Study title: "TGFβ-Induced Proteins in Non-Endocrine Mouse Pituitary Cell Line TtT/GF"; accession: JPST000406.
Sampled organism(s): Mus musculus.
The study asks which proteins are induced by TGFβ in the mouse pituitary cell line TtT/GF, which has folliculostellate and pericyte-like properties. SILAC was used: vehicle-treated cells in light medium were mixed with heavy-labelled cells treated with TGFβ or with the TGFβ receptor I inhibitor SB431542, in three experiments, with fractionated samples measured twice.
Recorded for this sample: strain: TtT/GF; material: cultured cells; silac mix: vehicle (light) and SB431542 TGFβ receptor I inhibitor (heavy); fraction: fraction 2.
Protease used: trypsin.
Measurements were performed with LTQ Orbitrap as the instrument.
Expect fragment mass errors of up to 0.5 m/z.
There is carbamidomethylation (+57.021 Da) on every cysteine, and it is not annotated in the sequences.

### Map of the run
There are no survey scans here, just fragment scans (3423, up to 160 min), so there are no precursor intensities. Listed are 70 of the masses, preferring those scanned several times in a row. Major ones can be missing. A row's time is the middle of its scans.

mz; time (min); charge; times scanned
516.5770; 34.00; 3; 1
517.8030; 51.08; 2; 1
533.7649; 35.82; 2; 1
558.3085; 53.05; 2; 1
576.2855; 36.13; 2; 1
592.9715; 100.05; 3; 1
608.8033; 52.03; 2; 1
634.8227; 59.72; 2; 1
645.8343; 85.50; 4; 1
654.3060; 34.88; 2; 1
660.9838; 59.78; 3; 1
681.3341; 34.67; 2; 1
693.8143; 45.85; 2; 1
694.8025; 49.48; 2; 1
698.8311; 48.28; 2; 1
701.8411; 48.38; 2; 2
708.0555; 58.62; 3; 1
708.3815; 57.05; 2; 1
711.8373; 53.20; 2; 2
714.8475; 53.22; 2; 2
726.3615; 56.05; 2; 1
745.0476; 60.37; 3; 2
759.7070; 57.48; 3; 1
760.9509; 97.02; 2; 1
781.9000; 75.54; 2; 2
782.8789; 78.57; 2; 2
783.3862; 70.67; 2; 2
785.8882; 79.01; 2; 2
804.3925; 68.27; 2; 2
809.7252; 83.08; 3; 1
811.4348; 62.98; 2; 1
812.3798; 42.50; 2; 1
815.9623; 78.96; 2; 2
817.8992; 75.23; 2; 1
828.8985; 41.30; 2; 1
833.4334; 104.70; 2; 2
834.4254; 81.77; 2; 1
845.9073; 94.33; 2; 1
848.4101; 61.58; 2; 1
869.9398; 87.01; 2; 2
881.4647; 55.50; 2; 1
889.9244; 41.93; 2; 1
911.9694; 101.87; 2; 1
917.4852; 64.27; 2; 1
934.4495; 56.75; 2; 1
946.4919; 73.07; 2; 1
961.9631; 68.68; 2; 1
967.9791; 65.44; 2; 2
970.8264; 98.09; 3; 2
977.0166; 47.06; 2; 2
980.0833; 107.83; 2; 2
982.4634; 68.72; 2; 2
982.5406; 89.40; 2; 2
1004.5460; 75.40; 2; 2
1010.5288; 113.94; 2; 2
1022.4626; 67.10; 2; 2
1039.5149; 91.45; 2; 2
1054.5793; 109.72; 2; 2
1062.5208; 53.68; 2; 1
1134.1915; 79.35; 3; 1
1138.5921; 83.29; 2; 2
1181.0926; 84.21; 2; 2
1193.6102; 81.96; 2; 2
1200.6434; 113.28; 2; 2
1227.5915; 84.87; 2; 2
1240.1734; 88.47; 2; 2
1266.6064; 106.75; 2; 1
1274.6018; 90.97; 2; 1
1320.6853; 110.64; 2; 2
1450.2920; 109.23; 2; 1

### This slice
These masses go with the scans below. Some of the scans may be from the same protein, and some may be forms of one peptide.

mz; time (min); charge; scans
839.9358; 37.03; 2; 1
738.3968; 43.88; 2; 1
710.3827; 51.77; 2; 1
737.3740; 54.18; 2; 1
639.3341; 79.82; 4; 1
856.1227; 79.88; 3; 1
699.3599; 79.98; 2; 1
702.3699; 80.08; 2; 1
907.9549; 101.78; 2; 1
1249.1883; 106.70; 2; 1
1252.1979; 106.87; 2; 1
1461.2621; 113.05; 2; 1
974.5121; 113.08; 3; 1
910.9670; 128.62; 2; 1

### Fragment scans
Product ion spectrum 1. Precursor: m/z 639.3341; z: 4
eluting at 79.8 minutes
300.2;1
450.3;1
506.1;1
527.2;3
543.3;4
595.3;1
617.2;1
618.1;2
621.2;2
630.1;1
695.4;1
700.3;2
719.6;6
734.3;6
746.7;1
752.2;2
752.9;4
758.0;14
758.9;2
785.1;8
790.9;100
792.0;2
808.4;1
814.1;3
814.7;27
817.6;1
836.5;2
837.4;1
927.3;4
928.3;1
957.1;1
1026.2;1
Annotated peaks: 758.0 (y13 2+) | 543.3 (y14 3+) | 719.6 (y19 3+) | 790.9 (y21 3+) | 927.3 (b9) | 814.7 (y14 2+ or y22 3+) | 928.3 (b9 isotope)
Proposed peptide: LADVDKDGLLDDEEFALANHLIK (near certain, 99%)

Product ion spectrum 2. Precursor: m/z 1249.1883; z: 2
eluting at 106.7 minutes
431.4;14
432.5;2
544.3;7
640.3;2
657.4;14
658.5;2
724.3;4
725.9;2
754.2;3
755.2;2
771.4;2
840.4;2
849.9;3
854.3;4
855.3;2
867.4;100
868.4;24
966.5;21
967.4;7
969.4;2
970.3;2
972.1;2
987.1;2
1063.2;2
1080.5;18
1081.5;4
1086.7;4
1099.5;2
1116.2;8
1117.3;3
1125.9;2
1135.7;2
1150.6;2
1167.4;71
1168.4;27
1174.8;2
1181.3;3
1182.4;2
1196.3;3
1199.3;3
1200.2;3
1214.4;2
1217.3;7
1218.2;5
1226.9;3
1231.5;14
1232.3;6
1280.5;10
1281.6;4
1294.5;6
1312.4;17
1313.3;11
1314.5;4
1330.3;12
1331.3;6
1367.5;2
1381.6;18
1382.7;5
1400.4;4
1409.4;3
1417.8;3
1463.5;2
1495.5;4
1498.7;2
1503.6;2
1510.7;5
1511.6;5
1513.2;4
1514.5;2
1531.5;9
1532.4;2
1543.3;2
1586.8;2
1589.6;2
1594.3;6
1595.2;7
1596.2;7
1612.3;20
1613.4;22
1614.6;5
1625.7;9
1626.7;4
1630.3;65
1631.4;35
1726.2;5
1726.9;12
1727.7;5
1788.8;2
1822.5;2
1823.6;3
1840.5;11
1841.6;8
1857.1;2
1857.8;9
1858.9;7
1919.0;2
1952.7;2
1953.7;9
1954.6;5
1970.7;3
Annotated peaks: 544.3 (y5) | 657.4 (y6) | 867.4 (y8) | 966.5 (y9) | 1080.5 (y10) | 1167.4 (y11) | 1280.5 (y12) | 1381.6 (y13) | 1510.7 (y14) | 1625.7 (y15) | 1726.9 (y16) | 1857.8 (y17) | 1970.7 (y18) | 771.4 (b7) | 1116.2 (b10) | 1217.3 (b11) | 1330.3 (b12) | 1531.5 (b14) | 1630.3 (b15) | 1953.7 (b18) | 1150.6 (y11-NH3) | 754.2 (b7-NH3) | 854.3 (b8-H2O) | 969.4 (b9-H2O) | 1199.3 (b11-H2O) | 1312.4 (b12-H2O) | 1400.4 (b13-NH3) | 1514.5 (b14-NH3) | 1613.4 (b15-NH3) | 1823.6 (b17-NH3) | 1503.6 (a14) | 658.5 (y6 isotope) | 755.2 (b7-NH3 isotope) | 868.4 (y8 isotope) | 967.4 (y9 isotope) | 1081.5 (y10 isotope) | 1117.3 (b10 isotope) | 1168.4 (y11 isotope) | 1200.2 (b11-H2O isotope) | 1218.2 (b11 isotope) | 1281.6 (y12 isotope) | 1313.3 (b12-H2O isotope) | 1331.3 (b12 isotope) | 1382.7 (y13 isotope) | 1511.6 (y14 isotope) | 1532.4 (b14 isotope) | 1626.7 (y15 isotope) | 1631.4 (b15 isotope) | 1858.9 (y17 isotope) | 1954.6 (b18 isotope)
Proposed peptide: VELNALMTDETISNVPILILGNK (near certain, 99%)

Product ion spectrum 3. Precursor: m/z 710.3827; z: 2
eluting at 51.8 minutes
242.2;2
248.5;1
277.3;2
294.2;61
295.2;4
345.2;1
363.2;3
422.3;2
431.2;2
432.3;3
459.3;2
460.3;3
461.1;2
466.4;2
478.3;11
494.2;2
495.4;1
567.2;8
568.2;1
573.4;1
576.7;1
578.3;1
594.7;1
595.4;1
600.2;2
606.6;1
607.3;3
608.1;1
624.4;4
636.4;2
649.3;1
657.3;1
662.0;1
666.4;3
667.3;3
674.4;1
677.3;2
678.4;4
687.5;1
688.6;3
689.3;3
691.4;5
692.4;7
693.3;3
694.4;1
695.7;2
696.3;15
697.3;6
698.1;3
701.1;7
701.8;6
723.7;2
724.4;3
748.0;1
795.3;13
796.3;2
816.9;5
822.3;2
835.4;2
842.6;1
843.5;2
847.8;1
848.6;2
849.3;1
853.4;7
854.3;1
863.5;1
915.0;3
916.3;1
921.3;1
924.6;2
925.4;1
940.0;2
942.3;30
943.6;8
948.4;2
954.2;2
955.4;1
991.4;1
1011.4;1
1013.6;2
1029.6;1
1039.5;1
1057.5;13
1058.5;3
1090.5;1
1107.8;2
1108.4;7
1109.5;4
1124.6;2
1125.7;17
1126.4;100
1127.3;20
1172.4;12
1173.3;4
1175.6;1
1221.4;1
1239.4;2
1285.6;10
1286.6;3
Annotated peaks: 294.2 (y2) | 466.4 (y4) | 567.2 (y5) | 696.3 (y6) | 795.3 (y7) | 942.3 (y8) | 1057.5 (y9) | 1172.4 (y10) | 1285.6 (y11) | 363.2 (b3) | 478.3 (b4) | 724.4 (b6) | 853.4 (b7) | 1126.4 (b10) | 678.4 (y6-H2O) | 460.3 (b4-H2O) | 607.3 (b5-H2O) | 1108.4 (b10-H2O) | 568.2 (y5 isotope) | 697.3 (y6 isotope) | 796.3 (y7 isotope) | 854.3 (b7 isotope) | 1058.5 (y9 isotope) | 1127.3 (b10 isotope) | 1173.3 (y10 isotope) | 1286.6 (y11 isotope)
Proposed peptide: K[Label:13C(6)]LDDFVETGDIR[Label:13C(6)] (near certain, 99%)

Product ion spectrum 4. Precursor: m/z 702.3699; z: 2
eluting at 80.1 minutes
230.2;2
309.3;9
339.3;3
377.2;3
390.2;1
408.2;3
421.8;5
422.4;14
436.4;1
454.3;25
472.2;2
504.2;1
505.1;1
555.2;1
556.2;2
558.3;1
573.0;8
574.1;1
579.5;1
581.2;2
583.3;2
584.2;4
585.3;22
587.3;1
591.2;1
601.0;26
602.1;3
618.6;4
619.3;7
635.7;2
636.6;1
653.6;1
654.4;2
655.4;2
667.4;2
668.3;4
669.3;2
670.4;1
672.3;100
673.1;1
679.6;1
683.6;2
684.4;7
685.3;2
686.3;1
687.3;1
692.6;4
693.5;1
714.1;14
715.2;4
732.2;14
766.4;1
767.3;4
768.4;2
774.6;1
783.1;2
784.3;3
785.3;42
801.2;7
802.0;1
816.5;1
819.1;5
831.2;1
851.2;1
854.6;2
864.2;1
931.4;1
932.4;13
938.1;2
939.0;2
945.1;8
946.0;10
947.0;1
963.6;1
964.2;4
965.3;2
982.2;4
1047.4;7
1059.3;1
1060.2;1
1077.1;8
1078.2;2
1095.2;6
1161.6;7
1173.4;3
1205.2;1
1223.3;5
Annotated peaks: 309.3 (y2) | 422.4 (y3) | 585.3 (y4) | 672.3 (y5) | 785.3 (y6) | 932.4 (y7) | 1047.4 (y8) | 1161.6 (y9) | 581.2 (y9 2+) | 619.3 (b5) | 732.2 (b6) | 819.1 (b7) | 982.2 (b8) | 767.3 (y6-H2O) | 454.3 (b4-H2O) | 601.0 (b5-H2O) | 714.1 (b6-H2O) | 801.2 (b7-H2O) | 964.2 (b8-H2O) | 673.1 (y5 isotope) | 802.0 (b7-H2O isotope)
Proposed peptide: ELNDFISYLQR[Label:13C(6)] (near certain, 99%)

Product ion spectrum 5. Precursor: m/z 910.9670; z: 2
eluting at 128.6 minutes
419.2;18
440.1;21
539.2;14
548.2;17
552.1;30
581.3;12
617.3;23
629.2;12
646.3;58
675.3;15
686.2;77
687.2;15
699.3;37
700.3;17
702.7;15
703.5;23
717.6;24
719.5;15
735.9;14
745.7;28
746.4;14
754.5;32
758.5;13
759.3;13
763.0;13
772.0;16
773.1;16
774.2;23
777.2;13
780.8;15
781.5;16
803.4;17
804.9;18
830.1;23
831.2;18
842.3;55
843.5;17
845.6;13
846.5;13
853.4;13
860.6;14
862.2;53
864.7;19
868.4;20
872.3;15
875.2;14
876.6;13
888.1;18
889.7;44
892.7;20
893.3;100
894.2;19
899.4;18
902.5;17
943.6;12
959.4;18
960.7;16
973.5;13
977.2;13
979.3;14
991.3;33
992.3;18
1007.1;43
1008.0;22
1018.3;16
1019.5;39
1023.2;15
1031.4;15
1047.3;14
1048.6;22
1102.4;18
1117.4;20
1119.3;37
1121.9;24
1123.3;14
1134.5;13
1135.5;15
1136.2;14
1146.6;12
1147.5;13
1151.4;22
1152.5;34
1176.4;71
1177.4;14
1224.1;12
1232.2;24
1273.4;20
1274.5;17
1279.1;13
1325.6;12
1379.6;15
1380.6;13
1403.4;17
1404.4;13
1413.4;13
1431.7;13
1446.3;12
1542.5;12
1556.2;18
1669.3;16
Annotated peaks: 552.1 (y5) | 699.3 (y6) | 862.2 (y7) | 991.3 (y8) | 1119.3 (y9) | 1232.2 (y10) | 1379.6 (y11) | 754.5 (y12 2+) | 830.1 (b7) | 959.4 (b8) | 419.2 (y4-H2O) | 1102.4 (y9-NH3) | 700.3 (y6 isotope) | 992.3 (y8 isotope) | 1380.6 (y11 isotope)
Proposed peptide: ALEQFLQEYFDGNLK[Label:13C(6)] (near certain, 99%)

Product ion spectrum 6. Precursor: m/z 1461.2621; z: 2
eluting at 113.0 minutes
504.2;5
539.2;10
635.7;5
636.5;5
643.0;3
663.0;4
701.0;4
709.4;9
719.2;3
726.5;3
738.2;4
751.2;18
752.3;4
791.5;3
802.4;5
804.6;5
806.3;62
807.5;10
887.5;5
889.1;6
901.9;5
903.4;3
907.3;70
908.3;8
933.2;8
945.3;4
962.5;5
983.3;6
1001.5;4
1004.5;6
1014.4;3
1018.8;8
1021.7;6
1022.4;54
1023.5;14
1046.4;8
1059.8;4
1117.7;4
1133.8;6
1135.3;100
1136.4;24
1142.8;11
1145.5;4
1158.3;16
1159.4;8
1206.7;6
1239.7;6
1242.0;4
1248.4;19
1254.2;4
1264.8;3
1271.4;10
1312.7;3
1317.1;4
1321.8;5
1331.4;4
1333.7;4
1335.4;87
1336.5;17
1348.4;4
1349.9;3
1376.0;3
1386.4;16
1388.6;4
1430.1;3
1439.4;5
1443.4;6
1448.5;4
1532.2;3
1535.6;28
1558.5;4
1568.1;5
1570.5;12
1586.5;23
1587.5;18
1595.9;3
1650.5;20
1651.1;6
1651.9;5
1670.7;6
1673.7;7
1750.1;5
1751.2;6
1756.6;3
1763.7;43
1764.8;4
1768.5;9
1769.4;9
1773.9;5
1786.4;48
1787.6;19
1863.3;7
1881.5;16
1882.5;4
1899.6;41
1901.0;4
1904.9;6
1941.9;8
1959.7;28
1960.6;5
Annotated peaks: 539.2 (y5) | 709.4 (y7) | 806.3 (y8) | 907.3 (y9) | 1022.4 (y10) | 1135.3 (y11) | 1248.4 (y12) | 1335.4 (y13) | 1448.5 (y14) | 1535.6 (y15) | 1650.5 (y16) | 1763.7 (y17) | 1959.7 (y19) | 1142.8 (y22 2+) | 1242.0 (y24 2+) | 751.2 (b6) | 1158.3 (b10) | 1271.4 (b11) | 1386.4 (b12) | 1586.5 (b14) | 1673.7 (b15) | 1786.4 (b16) | 1899.6 (b17) | 1941.9 (y19-H2O) | 945.3 (b8-NH3) | 1768.5 (b16-H2O) | 1881.5 (b17-H2O) | 1558.5 (a14) | 752.3 (b6 isotope) | 807.5 (y8 isotope) | 908.3 (y9 isotope) | 1023.5 (y10 isotope) | 1136.4 (y11 isotope) | 1159.4 (b10 isotope) | 1336.5 (y13 isotope) | 1587.5 (b14 isotope) | 1764.8 (y17 isotope) | 1769.4 (b16-H2O isotope) | 1787.6 (b16 isotope) | 1882.5 (b17-H2O isotope) | 1960.6 (y19 isotope)
Proposed peptide: FMCAQLPNPVLDSISIIDTPGILSGEK[Label:13C(6)] (near certain, 99%)

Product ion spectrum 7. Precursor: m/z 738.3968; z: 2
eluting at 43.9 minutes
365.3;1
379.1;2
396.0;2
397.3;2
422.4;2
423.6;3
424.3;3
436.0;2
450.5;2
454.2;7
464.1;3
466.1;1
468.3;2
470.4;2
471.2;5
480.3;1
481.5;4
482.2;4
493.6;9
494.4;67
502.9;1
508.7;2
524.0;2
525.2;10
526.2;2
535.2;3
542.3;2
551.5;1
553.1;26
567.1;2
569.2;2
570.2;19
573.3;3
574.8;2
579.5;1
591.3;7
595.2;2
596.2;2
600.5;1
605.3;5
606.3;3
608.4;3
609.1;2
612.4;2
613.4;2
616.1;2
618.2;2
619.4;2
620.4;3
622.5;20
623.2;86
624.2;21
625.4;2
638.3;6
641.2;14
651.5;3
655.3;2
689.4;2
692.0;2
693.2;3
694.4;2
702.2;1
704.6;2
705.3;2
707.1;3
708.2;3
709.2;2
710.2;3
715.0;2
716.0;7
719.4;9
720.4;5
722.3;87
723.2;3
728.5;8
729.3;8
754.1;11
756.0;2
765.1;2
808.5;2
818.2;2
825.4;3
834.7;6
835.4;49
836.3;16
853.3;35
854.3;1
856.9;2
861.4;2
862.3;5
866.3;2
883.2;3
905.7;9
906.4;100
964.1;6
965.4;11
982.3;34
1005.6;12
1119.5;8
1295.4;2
Annotated peaks: 623.2 (y5) | 722.3 (y6) | 835.4 (y7) | 906.4 (y8) | 1005.6 (y9) | 1119.5 (y10) | 471.2 (b5) | 570.2 (b6) | 641.2 (b7) | 853.3 (b9) | 982.3 (b10) | 553.1 (b6-NH3) | 965.4 (b10-NH3) | 825.4 (a9) | 494.4 (y9-H2O 2+ or y4) | 723.2 (y6 isotope) | 836.3 (y7 isotope) | 854.3 (b9 isotope)
Proposed peptide: VGAENVAIVEPSER[Label:13C(6)] (near certain, 99%)

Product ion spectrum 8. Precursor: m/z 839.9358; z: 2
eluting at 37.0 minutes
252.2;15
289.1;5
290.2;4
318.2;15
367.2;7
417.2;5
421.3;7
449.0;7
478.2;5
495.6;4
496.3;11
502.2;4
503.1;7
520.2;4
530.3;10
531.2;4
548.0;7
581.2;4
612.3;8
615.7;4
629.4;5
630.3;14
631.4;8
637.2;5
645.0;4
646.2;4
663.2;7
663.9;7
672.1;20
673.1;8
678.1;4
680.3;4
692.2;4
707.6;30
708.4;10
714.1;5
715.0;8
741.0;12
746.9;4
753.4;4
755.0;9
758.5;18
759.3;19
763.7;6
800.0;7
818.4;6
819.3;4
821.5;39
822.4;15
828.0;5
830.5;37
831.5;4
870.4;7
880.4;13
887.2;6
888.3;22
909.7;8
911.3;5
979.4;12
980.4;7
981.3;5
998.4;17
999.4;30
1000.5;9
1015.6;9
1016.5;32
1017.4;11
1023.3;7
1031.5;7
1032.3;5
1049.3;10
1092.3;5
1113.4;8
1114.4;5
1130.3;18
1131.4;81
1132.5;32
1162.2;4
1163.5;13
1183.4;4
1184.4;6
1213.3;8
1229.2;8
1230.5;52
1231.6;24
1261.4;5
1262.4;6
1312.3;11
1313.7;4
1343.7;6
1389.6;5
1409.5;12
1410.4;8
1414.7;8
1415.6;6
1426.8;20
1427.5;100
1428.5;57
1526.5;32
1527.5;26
Annotated peaks: 252.2 (y2) | 367.2 (y3) | 496.3 (y4) | 630.3 (y5) | 759.3 (y6) | 888.3 (y7) | 1016.5 (y8) | 1131.4 (y9) | 1230.5 (y10) | 615.7 (y10 2+) | 1343.7 (y11) | 672.1 (y11 2+) | 1414.7 (y12) | 707.6 (y12 2+) | 758.5 (y13 2+) | 449.0 (b4) | 663.2 (b6) | 1049.3 (b9) | 1183.4 (b10) | 1427.5 (b12) | 1526.5 (b13) | 478.2 (y4-H2O) | 612.3 (y5-H2O) | 870.4 (y7-H2O) | 998.4 (y8-H2O) | 999.4 (y8-NH3) | 1113.4 (y9-H2O) | 318.2 (b3-H2O) | 530.3 (b5-H2O) | 1409.5 (b12-H2O) | 520.2 (a5) | 830.5 (parent-H2O 2+) | 1000.5 (y8-NH3 isotope) | 1017.4 (y8 isotope) | 1132.5 (y9 isotope) | 1231.6 (y10 isotope) | 1410.4 (b12-H2O isotope) | 1415.6 (y12 isotope) | 1428.5 (b12 isotope) | 1527.5 (b13 isotope)
Proposed peptide: YTALVDQEEK[Label:13C(6)]EDVK[Label:13C(6)] (near certain, 99%)

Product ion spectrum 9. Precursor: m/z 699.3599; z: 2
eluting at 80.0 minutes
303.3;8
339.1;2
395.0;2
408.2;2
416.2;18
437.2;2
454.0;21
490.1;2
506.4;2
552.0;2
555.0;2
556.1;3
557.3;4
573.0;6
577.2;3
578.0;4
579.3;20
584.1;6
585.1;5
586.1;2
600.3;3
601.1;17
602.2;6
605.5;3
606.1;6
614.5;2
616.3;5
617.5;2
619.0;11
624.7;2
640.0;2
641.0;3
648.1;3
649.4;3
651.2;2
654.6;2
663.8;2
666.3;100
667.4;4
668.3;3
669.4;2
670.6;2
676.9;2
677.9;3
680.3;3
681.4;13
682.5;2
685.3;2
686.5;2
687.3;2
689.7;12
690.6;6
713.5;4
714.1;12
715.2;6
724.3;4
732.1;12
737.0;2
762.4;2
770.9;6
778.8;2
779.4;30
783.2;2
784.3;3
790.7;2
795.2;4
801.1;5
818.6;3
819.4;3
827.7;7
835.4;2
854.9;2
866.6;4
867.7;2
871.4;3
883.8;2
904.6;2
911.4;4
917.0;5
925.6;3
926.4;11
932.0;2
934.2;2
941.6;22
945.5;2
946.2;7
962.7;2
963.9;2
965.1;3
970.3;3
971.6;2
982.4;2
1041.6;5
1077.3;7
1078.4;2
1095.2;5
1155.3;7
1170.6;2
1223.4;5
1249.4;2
Compared with scan 4, the neutral mass is about 6.02 Da lighter. Shared peaks include that scan's b5, b6 and b7. Moved by the same mass: that scan's y2 to 303.3, y3 to 416.2, y4 to 579.3, y5 to 666.3, y6 to 779.4.
Annotated peaks: 303.3 (y2) | 416.2 (y3) | 579.3 (y4) | 666.3 (y5) | 779.4 (y6) | 926.4 (y7) | 1041.6 (y8) | 619.0 (b5) | 732.1 (b6) | 819.4 (b7) | 1223.4 (b10) | 339.1 (b3-H2O) | 454.0 (b4-H2O) | 601.1 (b5-H2O) | 714.1 (b6-H2O) | 667.4 (y5 isotope)
Proposed peptide: ELNDFISYLQR (near certain, 99%)

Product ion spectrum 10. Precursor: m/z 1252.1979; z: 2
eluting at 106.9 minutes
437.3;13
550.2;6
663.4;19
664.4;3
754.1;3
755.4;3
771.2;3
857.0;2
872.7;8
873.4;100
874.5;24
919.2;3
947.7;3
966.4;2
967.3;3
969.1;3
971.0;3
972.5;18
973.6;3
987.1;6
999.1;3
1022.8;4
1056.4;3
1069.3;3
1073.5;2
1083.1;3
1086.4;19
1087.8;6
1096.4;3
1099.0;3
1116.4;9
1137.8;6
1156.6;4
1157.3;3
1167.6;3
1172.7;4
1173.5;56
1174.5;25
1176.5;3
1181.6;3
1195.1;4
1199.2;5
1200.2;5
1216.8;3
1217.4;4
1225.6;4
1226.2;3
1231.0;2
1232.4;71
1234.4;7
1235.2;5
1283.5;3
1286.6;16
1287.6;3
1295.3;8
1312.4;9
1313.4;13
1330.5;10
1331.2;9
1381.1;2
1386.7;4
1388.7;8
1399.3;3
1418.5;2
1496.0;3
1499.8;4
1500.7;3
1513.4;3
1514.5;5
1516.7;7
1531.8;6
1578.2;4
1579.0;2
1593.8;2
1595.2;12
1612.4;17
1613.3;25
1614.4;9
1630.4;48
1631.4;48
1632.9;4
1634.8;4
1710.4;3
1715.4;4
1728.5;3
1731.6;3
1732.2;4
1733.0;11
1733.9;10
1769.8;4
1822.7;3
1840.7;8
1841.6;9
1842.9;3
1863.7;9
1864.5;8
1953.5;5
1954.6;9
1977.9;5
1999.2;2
Relative to scan 2, this peptide measures about 6.02 Da heavier. Recurring here: that scan's b7, b10, b11, b12 and b15. Moved by the same mass: that scan's y5 to 550.2, y6 to 663.4, y8 to 873.4, y9 to 972.5, y10 to 1086.4.
Annotated peaks: 437.3 (y4) | 550.2 (y5) | 663.4 (y6) | 873.4 (y8) | 972.5 (y9) | 1086.4 (y10) | 1173.5 (y11) | 1286.6 (y12) | 1516.7 (y14) | 1733.0 (y16) | 1863.7 (y17) | 771.2 (b7) | 1116.4 (b10) | 1217.4 (b11) | 1330.5 (b12) | 1630.4 (b15) | 1840.7 (b17) | 1156.6 (y11-NH3) | 1499.8 (y14-NH3) | 754.1 (b7-NH3) | 1312.4 (b12-H2O) | 1313.4 (b12-NH3) | 1514.5 (b14-NH3) | 1822.7 (b17-H2O) | 664.4 (y6 isotope) | 874.5 (y8 isotope) | 973.6 (y9 isotope) | 1174.5 (y11 isotope) | 1287.6 (y12 isotope) | 1500.7 (y14-NH3 isotope) | 1631.4 (b15 isotope) | 1733.9 (y16 isotope) | 1841.6 (b17 isotope)
Proposed peptide: VELNALMTDETISNVPILILGNK[Label:13C(6)] (near certain, 99%)

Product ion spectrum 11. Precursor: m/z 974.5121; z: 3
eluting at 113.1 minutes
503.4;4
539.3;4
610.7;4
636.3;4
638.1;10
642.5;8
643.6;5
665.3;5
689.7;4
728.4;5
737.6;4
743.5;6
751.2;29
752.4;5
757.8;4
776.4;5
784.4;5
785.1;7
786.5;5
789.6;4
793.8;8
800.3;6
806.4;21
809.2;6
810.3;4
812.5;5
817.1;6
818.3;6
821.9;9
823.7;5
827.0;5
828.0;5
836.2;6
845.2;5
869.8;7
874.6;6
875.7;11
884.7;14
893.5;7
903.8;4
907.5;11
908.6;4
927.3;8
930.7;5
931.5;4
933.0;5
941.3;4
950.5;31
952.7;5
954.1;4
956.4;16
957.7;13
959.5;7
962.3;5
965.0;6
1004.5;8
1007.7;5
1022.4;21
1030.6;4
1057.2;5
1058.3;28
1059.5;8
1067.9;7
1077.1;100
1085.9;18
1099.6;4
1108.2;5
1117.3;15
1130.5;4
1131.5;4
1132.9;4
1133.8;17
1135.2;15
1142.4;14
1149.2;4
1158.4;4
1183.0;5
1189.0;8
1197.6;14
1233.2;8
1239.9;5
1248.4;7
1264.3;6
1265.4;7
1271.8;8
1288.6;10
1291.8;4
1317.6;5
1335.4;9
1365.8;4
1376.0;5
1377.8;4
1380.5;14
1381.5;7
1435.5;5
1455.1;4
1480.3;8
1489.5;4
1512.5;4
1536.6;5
Same neutral mass as scan 6, in a different charge state and at about the same time. Recurring here: that scan's b6, b10, y8, y9, y10 and y22 2+.
Annotated peaks: 806.4 (y8) | 907.5 (y9) | 1022.4 (y10) | 1085.9 (y21 2+) | 1142.4 (y22 2+) | 638.1 (b5) | 751.2 (b6) | 962.3 (b8) | 1158.4 (b10) | 793.8 (b14 2+) | 950.5 (b17 2+) | 1058.3 (b19 2+) | 1004.5 (y10-H2O) | 1077.1 (y21-H2O 2+) | 1197.6 (y23-H2O 2+) | 1233.2 (y24-H2O 2+) | 752.4 (b6 isotope) | 908.6 (y9 isotope)
Proposed peptide: FMCAQLPNPVLDSISIIDTPGILSGEK[Label:13C(6)] (near certain, 99%)

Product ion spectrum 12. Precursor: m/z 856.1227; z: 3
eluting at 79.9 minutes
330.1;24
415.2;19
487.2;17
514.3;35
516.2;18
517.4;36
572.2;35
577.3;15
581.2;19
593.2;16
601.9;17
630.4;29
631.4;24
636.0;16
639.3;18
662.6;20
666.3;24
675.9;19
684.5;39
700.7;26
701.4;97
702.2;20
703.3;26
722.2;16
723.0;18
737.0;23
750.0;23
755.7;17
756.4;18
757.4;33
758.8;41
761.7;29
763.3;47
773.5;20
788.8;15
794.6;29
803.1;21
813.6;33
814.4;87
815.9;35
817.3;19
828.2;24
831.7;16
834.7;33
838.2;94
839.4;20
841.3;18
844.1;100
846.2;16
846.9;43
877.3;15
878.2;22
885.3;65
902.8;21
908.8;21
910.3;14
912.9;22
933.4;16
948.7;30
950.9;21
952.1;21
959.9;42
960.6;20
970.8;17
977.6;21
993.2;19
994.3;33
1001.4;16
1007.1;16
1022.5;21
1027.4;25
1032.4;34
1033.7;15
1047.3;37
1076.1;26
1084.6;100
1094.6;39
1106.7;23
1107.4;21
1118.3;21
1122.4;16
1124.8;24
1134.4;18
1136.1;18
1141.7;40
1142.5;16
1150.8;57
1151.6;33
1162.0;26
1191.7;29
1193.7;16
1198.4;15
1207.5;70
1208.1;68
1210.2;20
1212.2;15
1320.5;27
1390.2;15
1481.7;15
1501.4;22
Annotated peaks: 516.2 (y4) | 701.4 (y6) | 814.4 (y7) | 885.3 (y8) | 1032.4 (y9) | 817.3 (y14 2+) | 959.9 (y17 2+) | 1084.6 (y19 2+) | 1134.4 (y20 2+) | 1191.7 (y21 2+) | 514.3 (b5) | 763.3 (b7) | 841.3 (b15 2+) | 1094.6 (b20 2+) | 1150.8 (b21 2+) | 1207.5 (b22 2+) | 581.2 (b11 2+ or y10 2+) | 703.3 (y12 2+ or b13 2+) | 933.4 (b9 or b17 2+)
Proposed peptide: LADVDK[Label:13C(6)]DGLLDDEEFALANHLIK[Label:13C(6)] (near certain, 99%)

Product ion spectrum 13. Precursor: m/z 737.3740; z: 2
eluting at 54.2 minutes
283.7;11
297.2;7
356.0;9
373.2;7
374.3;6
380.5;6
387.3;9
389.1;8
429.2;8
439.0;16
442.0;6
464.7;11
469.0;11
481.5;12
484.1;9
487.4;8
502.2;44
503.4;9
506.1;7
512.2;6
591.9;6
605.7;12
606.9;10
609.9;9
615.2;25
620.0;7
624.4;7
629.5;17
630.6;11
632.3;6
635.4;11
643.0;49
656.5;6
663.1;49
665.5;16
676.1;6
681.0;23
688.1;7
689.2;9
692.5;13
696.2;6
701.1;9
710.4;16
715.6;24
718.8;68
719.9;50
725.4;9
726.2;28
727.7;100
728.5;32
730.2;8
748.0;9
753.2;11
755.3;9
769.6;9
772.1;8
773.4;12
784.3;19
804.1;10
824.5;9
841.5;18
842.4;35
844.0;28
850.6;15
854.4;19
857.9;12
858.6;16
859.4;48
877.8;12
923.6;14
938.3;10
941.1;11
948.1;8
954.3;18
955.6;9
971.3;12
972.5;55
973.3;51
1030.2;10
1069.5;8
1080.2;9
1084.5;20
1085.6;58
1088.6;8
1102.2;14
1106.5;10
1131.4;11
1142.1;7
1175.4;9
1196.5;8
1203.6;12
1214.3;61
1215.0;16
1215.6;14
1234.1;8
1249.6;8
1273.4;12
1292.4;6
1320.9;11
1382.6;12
Annotated peaks: 387.3 (y3) | 859.4 (y7) | 972.5 (y8) | 1085.6 (y9) | 389.1 (b3) | 615.2 (b5) | 1196.5 (y10-H2O) | 725.4 (b6-H2O) | 1069.5 (b9-H2O) | 484.1 (b4-H2O or y4-H2O) | 502.2 (y4 or b4)
Proposed peptide: MQELLQTQDFSK[Label:13C(6)] (near certain, 99%)

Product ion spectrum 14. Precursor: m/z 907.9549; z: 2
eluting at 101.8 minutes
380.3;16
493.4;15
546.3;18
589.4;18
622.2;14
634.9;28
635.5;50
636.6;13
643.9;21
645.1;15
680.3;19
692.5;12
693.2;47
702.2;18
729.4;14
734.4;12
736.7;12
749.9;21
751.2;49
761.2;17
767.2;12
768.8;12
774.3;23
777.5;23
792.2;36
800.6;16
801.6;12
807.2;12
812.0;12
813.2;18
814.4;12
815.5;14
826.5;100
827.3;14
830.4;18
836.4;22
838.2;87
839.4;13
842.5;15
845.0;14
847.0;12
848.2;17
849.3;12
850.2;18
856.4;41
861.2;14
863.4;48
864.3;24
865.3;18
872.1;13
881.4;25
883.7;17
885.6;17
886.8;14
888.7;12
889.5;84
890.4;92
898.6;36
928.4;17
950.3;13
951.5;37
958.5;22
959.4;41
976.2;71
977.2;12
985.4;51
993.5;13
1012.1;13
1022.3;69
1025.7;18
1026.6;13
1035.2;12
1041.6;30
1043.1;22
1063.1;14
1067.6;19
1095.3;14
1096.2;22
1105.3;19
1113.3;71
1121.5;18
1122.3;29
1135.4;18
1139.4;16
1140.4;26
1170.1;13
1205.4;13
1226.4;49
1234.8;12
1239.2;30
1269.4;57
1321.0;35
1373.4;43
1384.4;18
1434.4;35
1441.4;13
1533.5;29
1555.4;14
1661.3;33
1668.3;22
Relative to scan 5, this peptide measures about 6.02 Da lighter. Shared peaks include that scan's b7 and b8. Moved by the same mass: scan 5's y5 to 546.3, y6 to 693.2, y7 to 856.4, y8 to 985.4, y9 to 1113.3.
Annotated peaks: 546.3 (y5) | 693.2 (y6) | 856.4 (y7) | 985.4 (y8) | 493.4 (y8 2+) | 1113.3 (y9) | 1226.4 (y10) | 1373.4 (y11) | 751.2 (y12 2+) | 589.4 (b5) | 702.2 (b6) | 830.4 (b7) | 959.4 (b8) | 1122.3 (b9) | 1269.4 (b10) | 1384.4 (b11) | 1441.4 (b12) | 1555.4 (b13) | 898.6 (parent-H2O 2+)
Proposed peptide: ALEQFLQEYFDGNLK (near certain, 99%)

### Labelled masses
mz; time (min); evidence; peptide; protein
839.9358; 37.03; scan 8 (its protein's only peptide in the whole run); YTALVDQEEK[Label:13C(6)]EDVK[Label:13C(6)]; Atp5pd (rests on one peptide)
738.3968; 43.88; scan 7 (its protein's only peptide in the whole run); VGAENVAIVEPSER[Label:13C(6)]; Sqor (rests on one peptide)
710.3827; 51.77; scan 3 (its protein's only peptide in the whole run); K[Label:13C(6)]LDDFVETGDIR[Label:13C(6)]; Scarb2 (rests on one peptide)
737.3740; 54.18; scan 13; MQELLQTQDFSK[Label:13C(6)]; Ehd1
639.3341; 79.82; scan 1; LADVDKDGLLDDEEFALANHLIK; Ehd1
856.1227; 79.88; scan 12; LADVDK[Label:13C(6)]DGLLDDEEFALANHLIK[Label:13C(6)]; Ehd1
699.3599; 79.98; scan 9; ELNDFISYLQR; Pdia3
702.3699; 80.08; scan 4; ELNDFISYLQR[Label:13C(6)]; Pdia3
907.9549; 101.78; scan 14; ALEQFLQEYFDGNLK; Pdia3
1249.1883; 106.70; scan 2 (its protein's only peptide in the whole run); VELNALMTDETISNVPILILGNK; Sar1a (rests on one peptide)
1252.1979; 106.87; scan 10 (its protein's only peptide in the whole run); VELNALMTDETISNVPILILGNK[Label:13C(6)]; Sar1a (rests on one peptide)
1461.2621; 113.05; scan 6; FMCAQLPNPVLDSISIIDTPGILSGEK[Label:13C(6)]; Ehd1
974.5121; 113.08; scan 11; FMCAQLPNPVLDSISIIDTPGILSGEK[Label:13C(6)]; Ehd1
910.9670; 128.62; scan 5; ALEQFLQEYFDGNLK[Label:13C(6)]; Pdia3

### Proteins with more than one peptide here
- Scans 1, 6, 11, 12 and 13: 3 peptides of EH domain-containing protein 1 (Ehd1, Q9WVK4). These scans cover residues 136-162, 359-370 and 487-509 of its 534 residues.
- Scans 4, 5, 9 and 14: 2 peptides of Protein disulfide-isomerase A3 (Pdia3, P27773). These scans cover residues 348-362 and 472-482 of its 505 residues.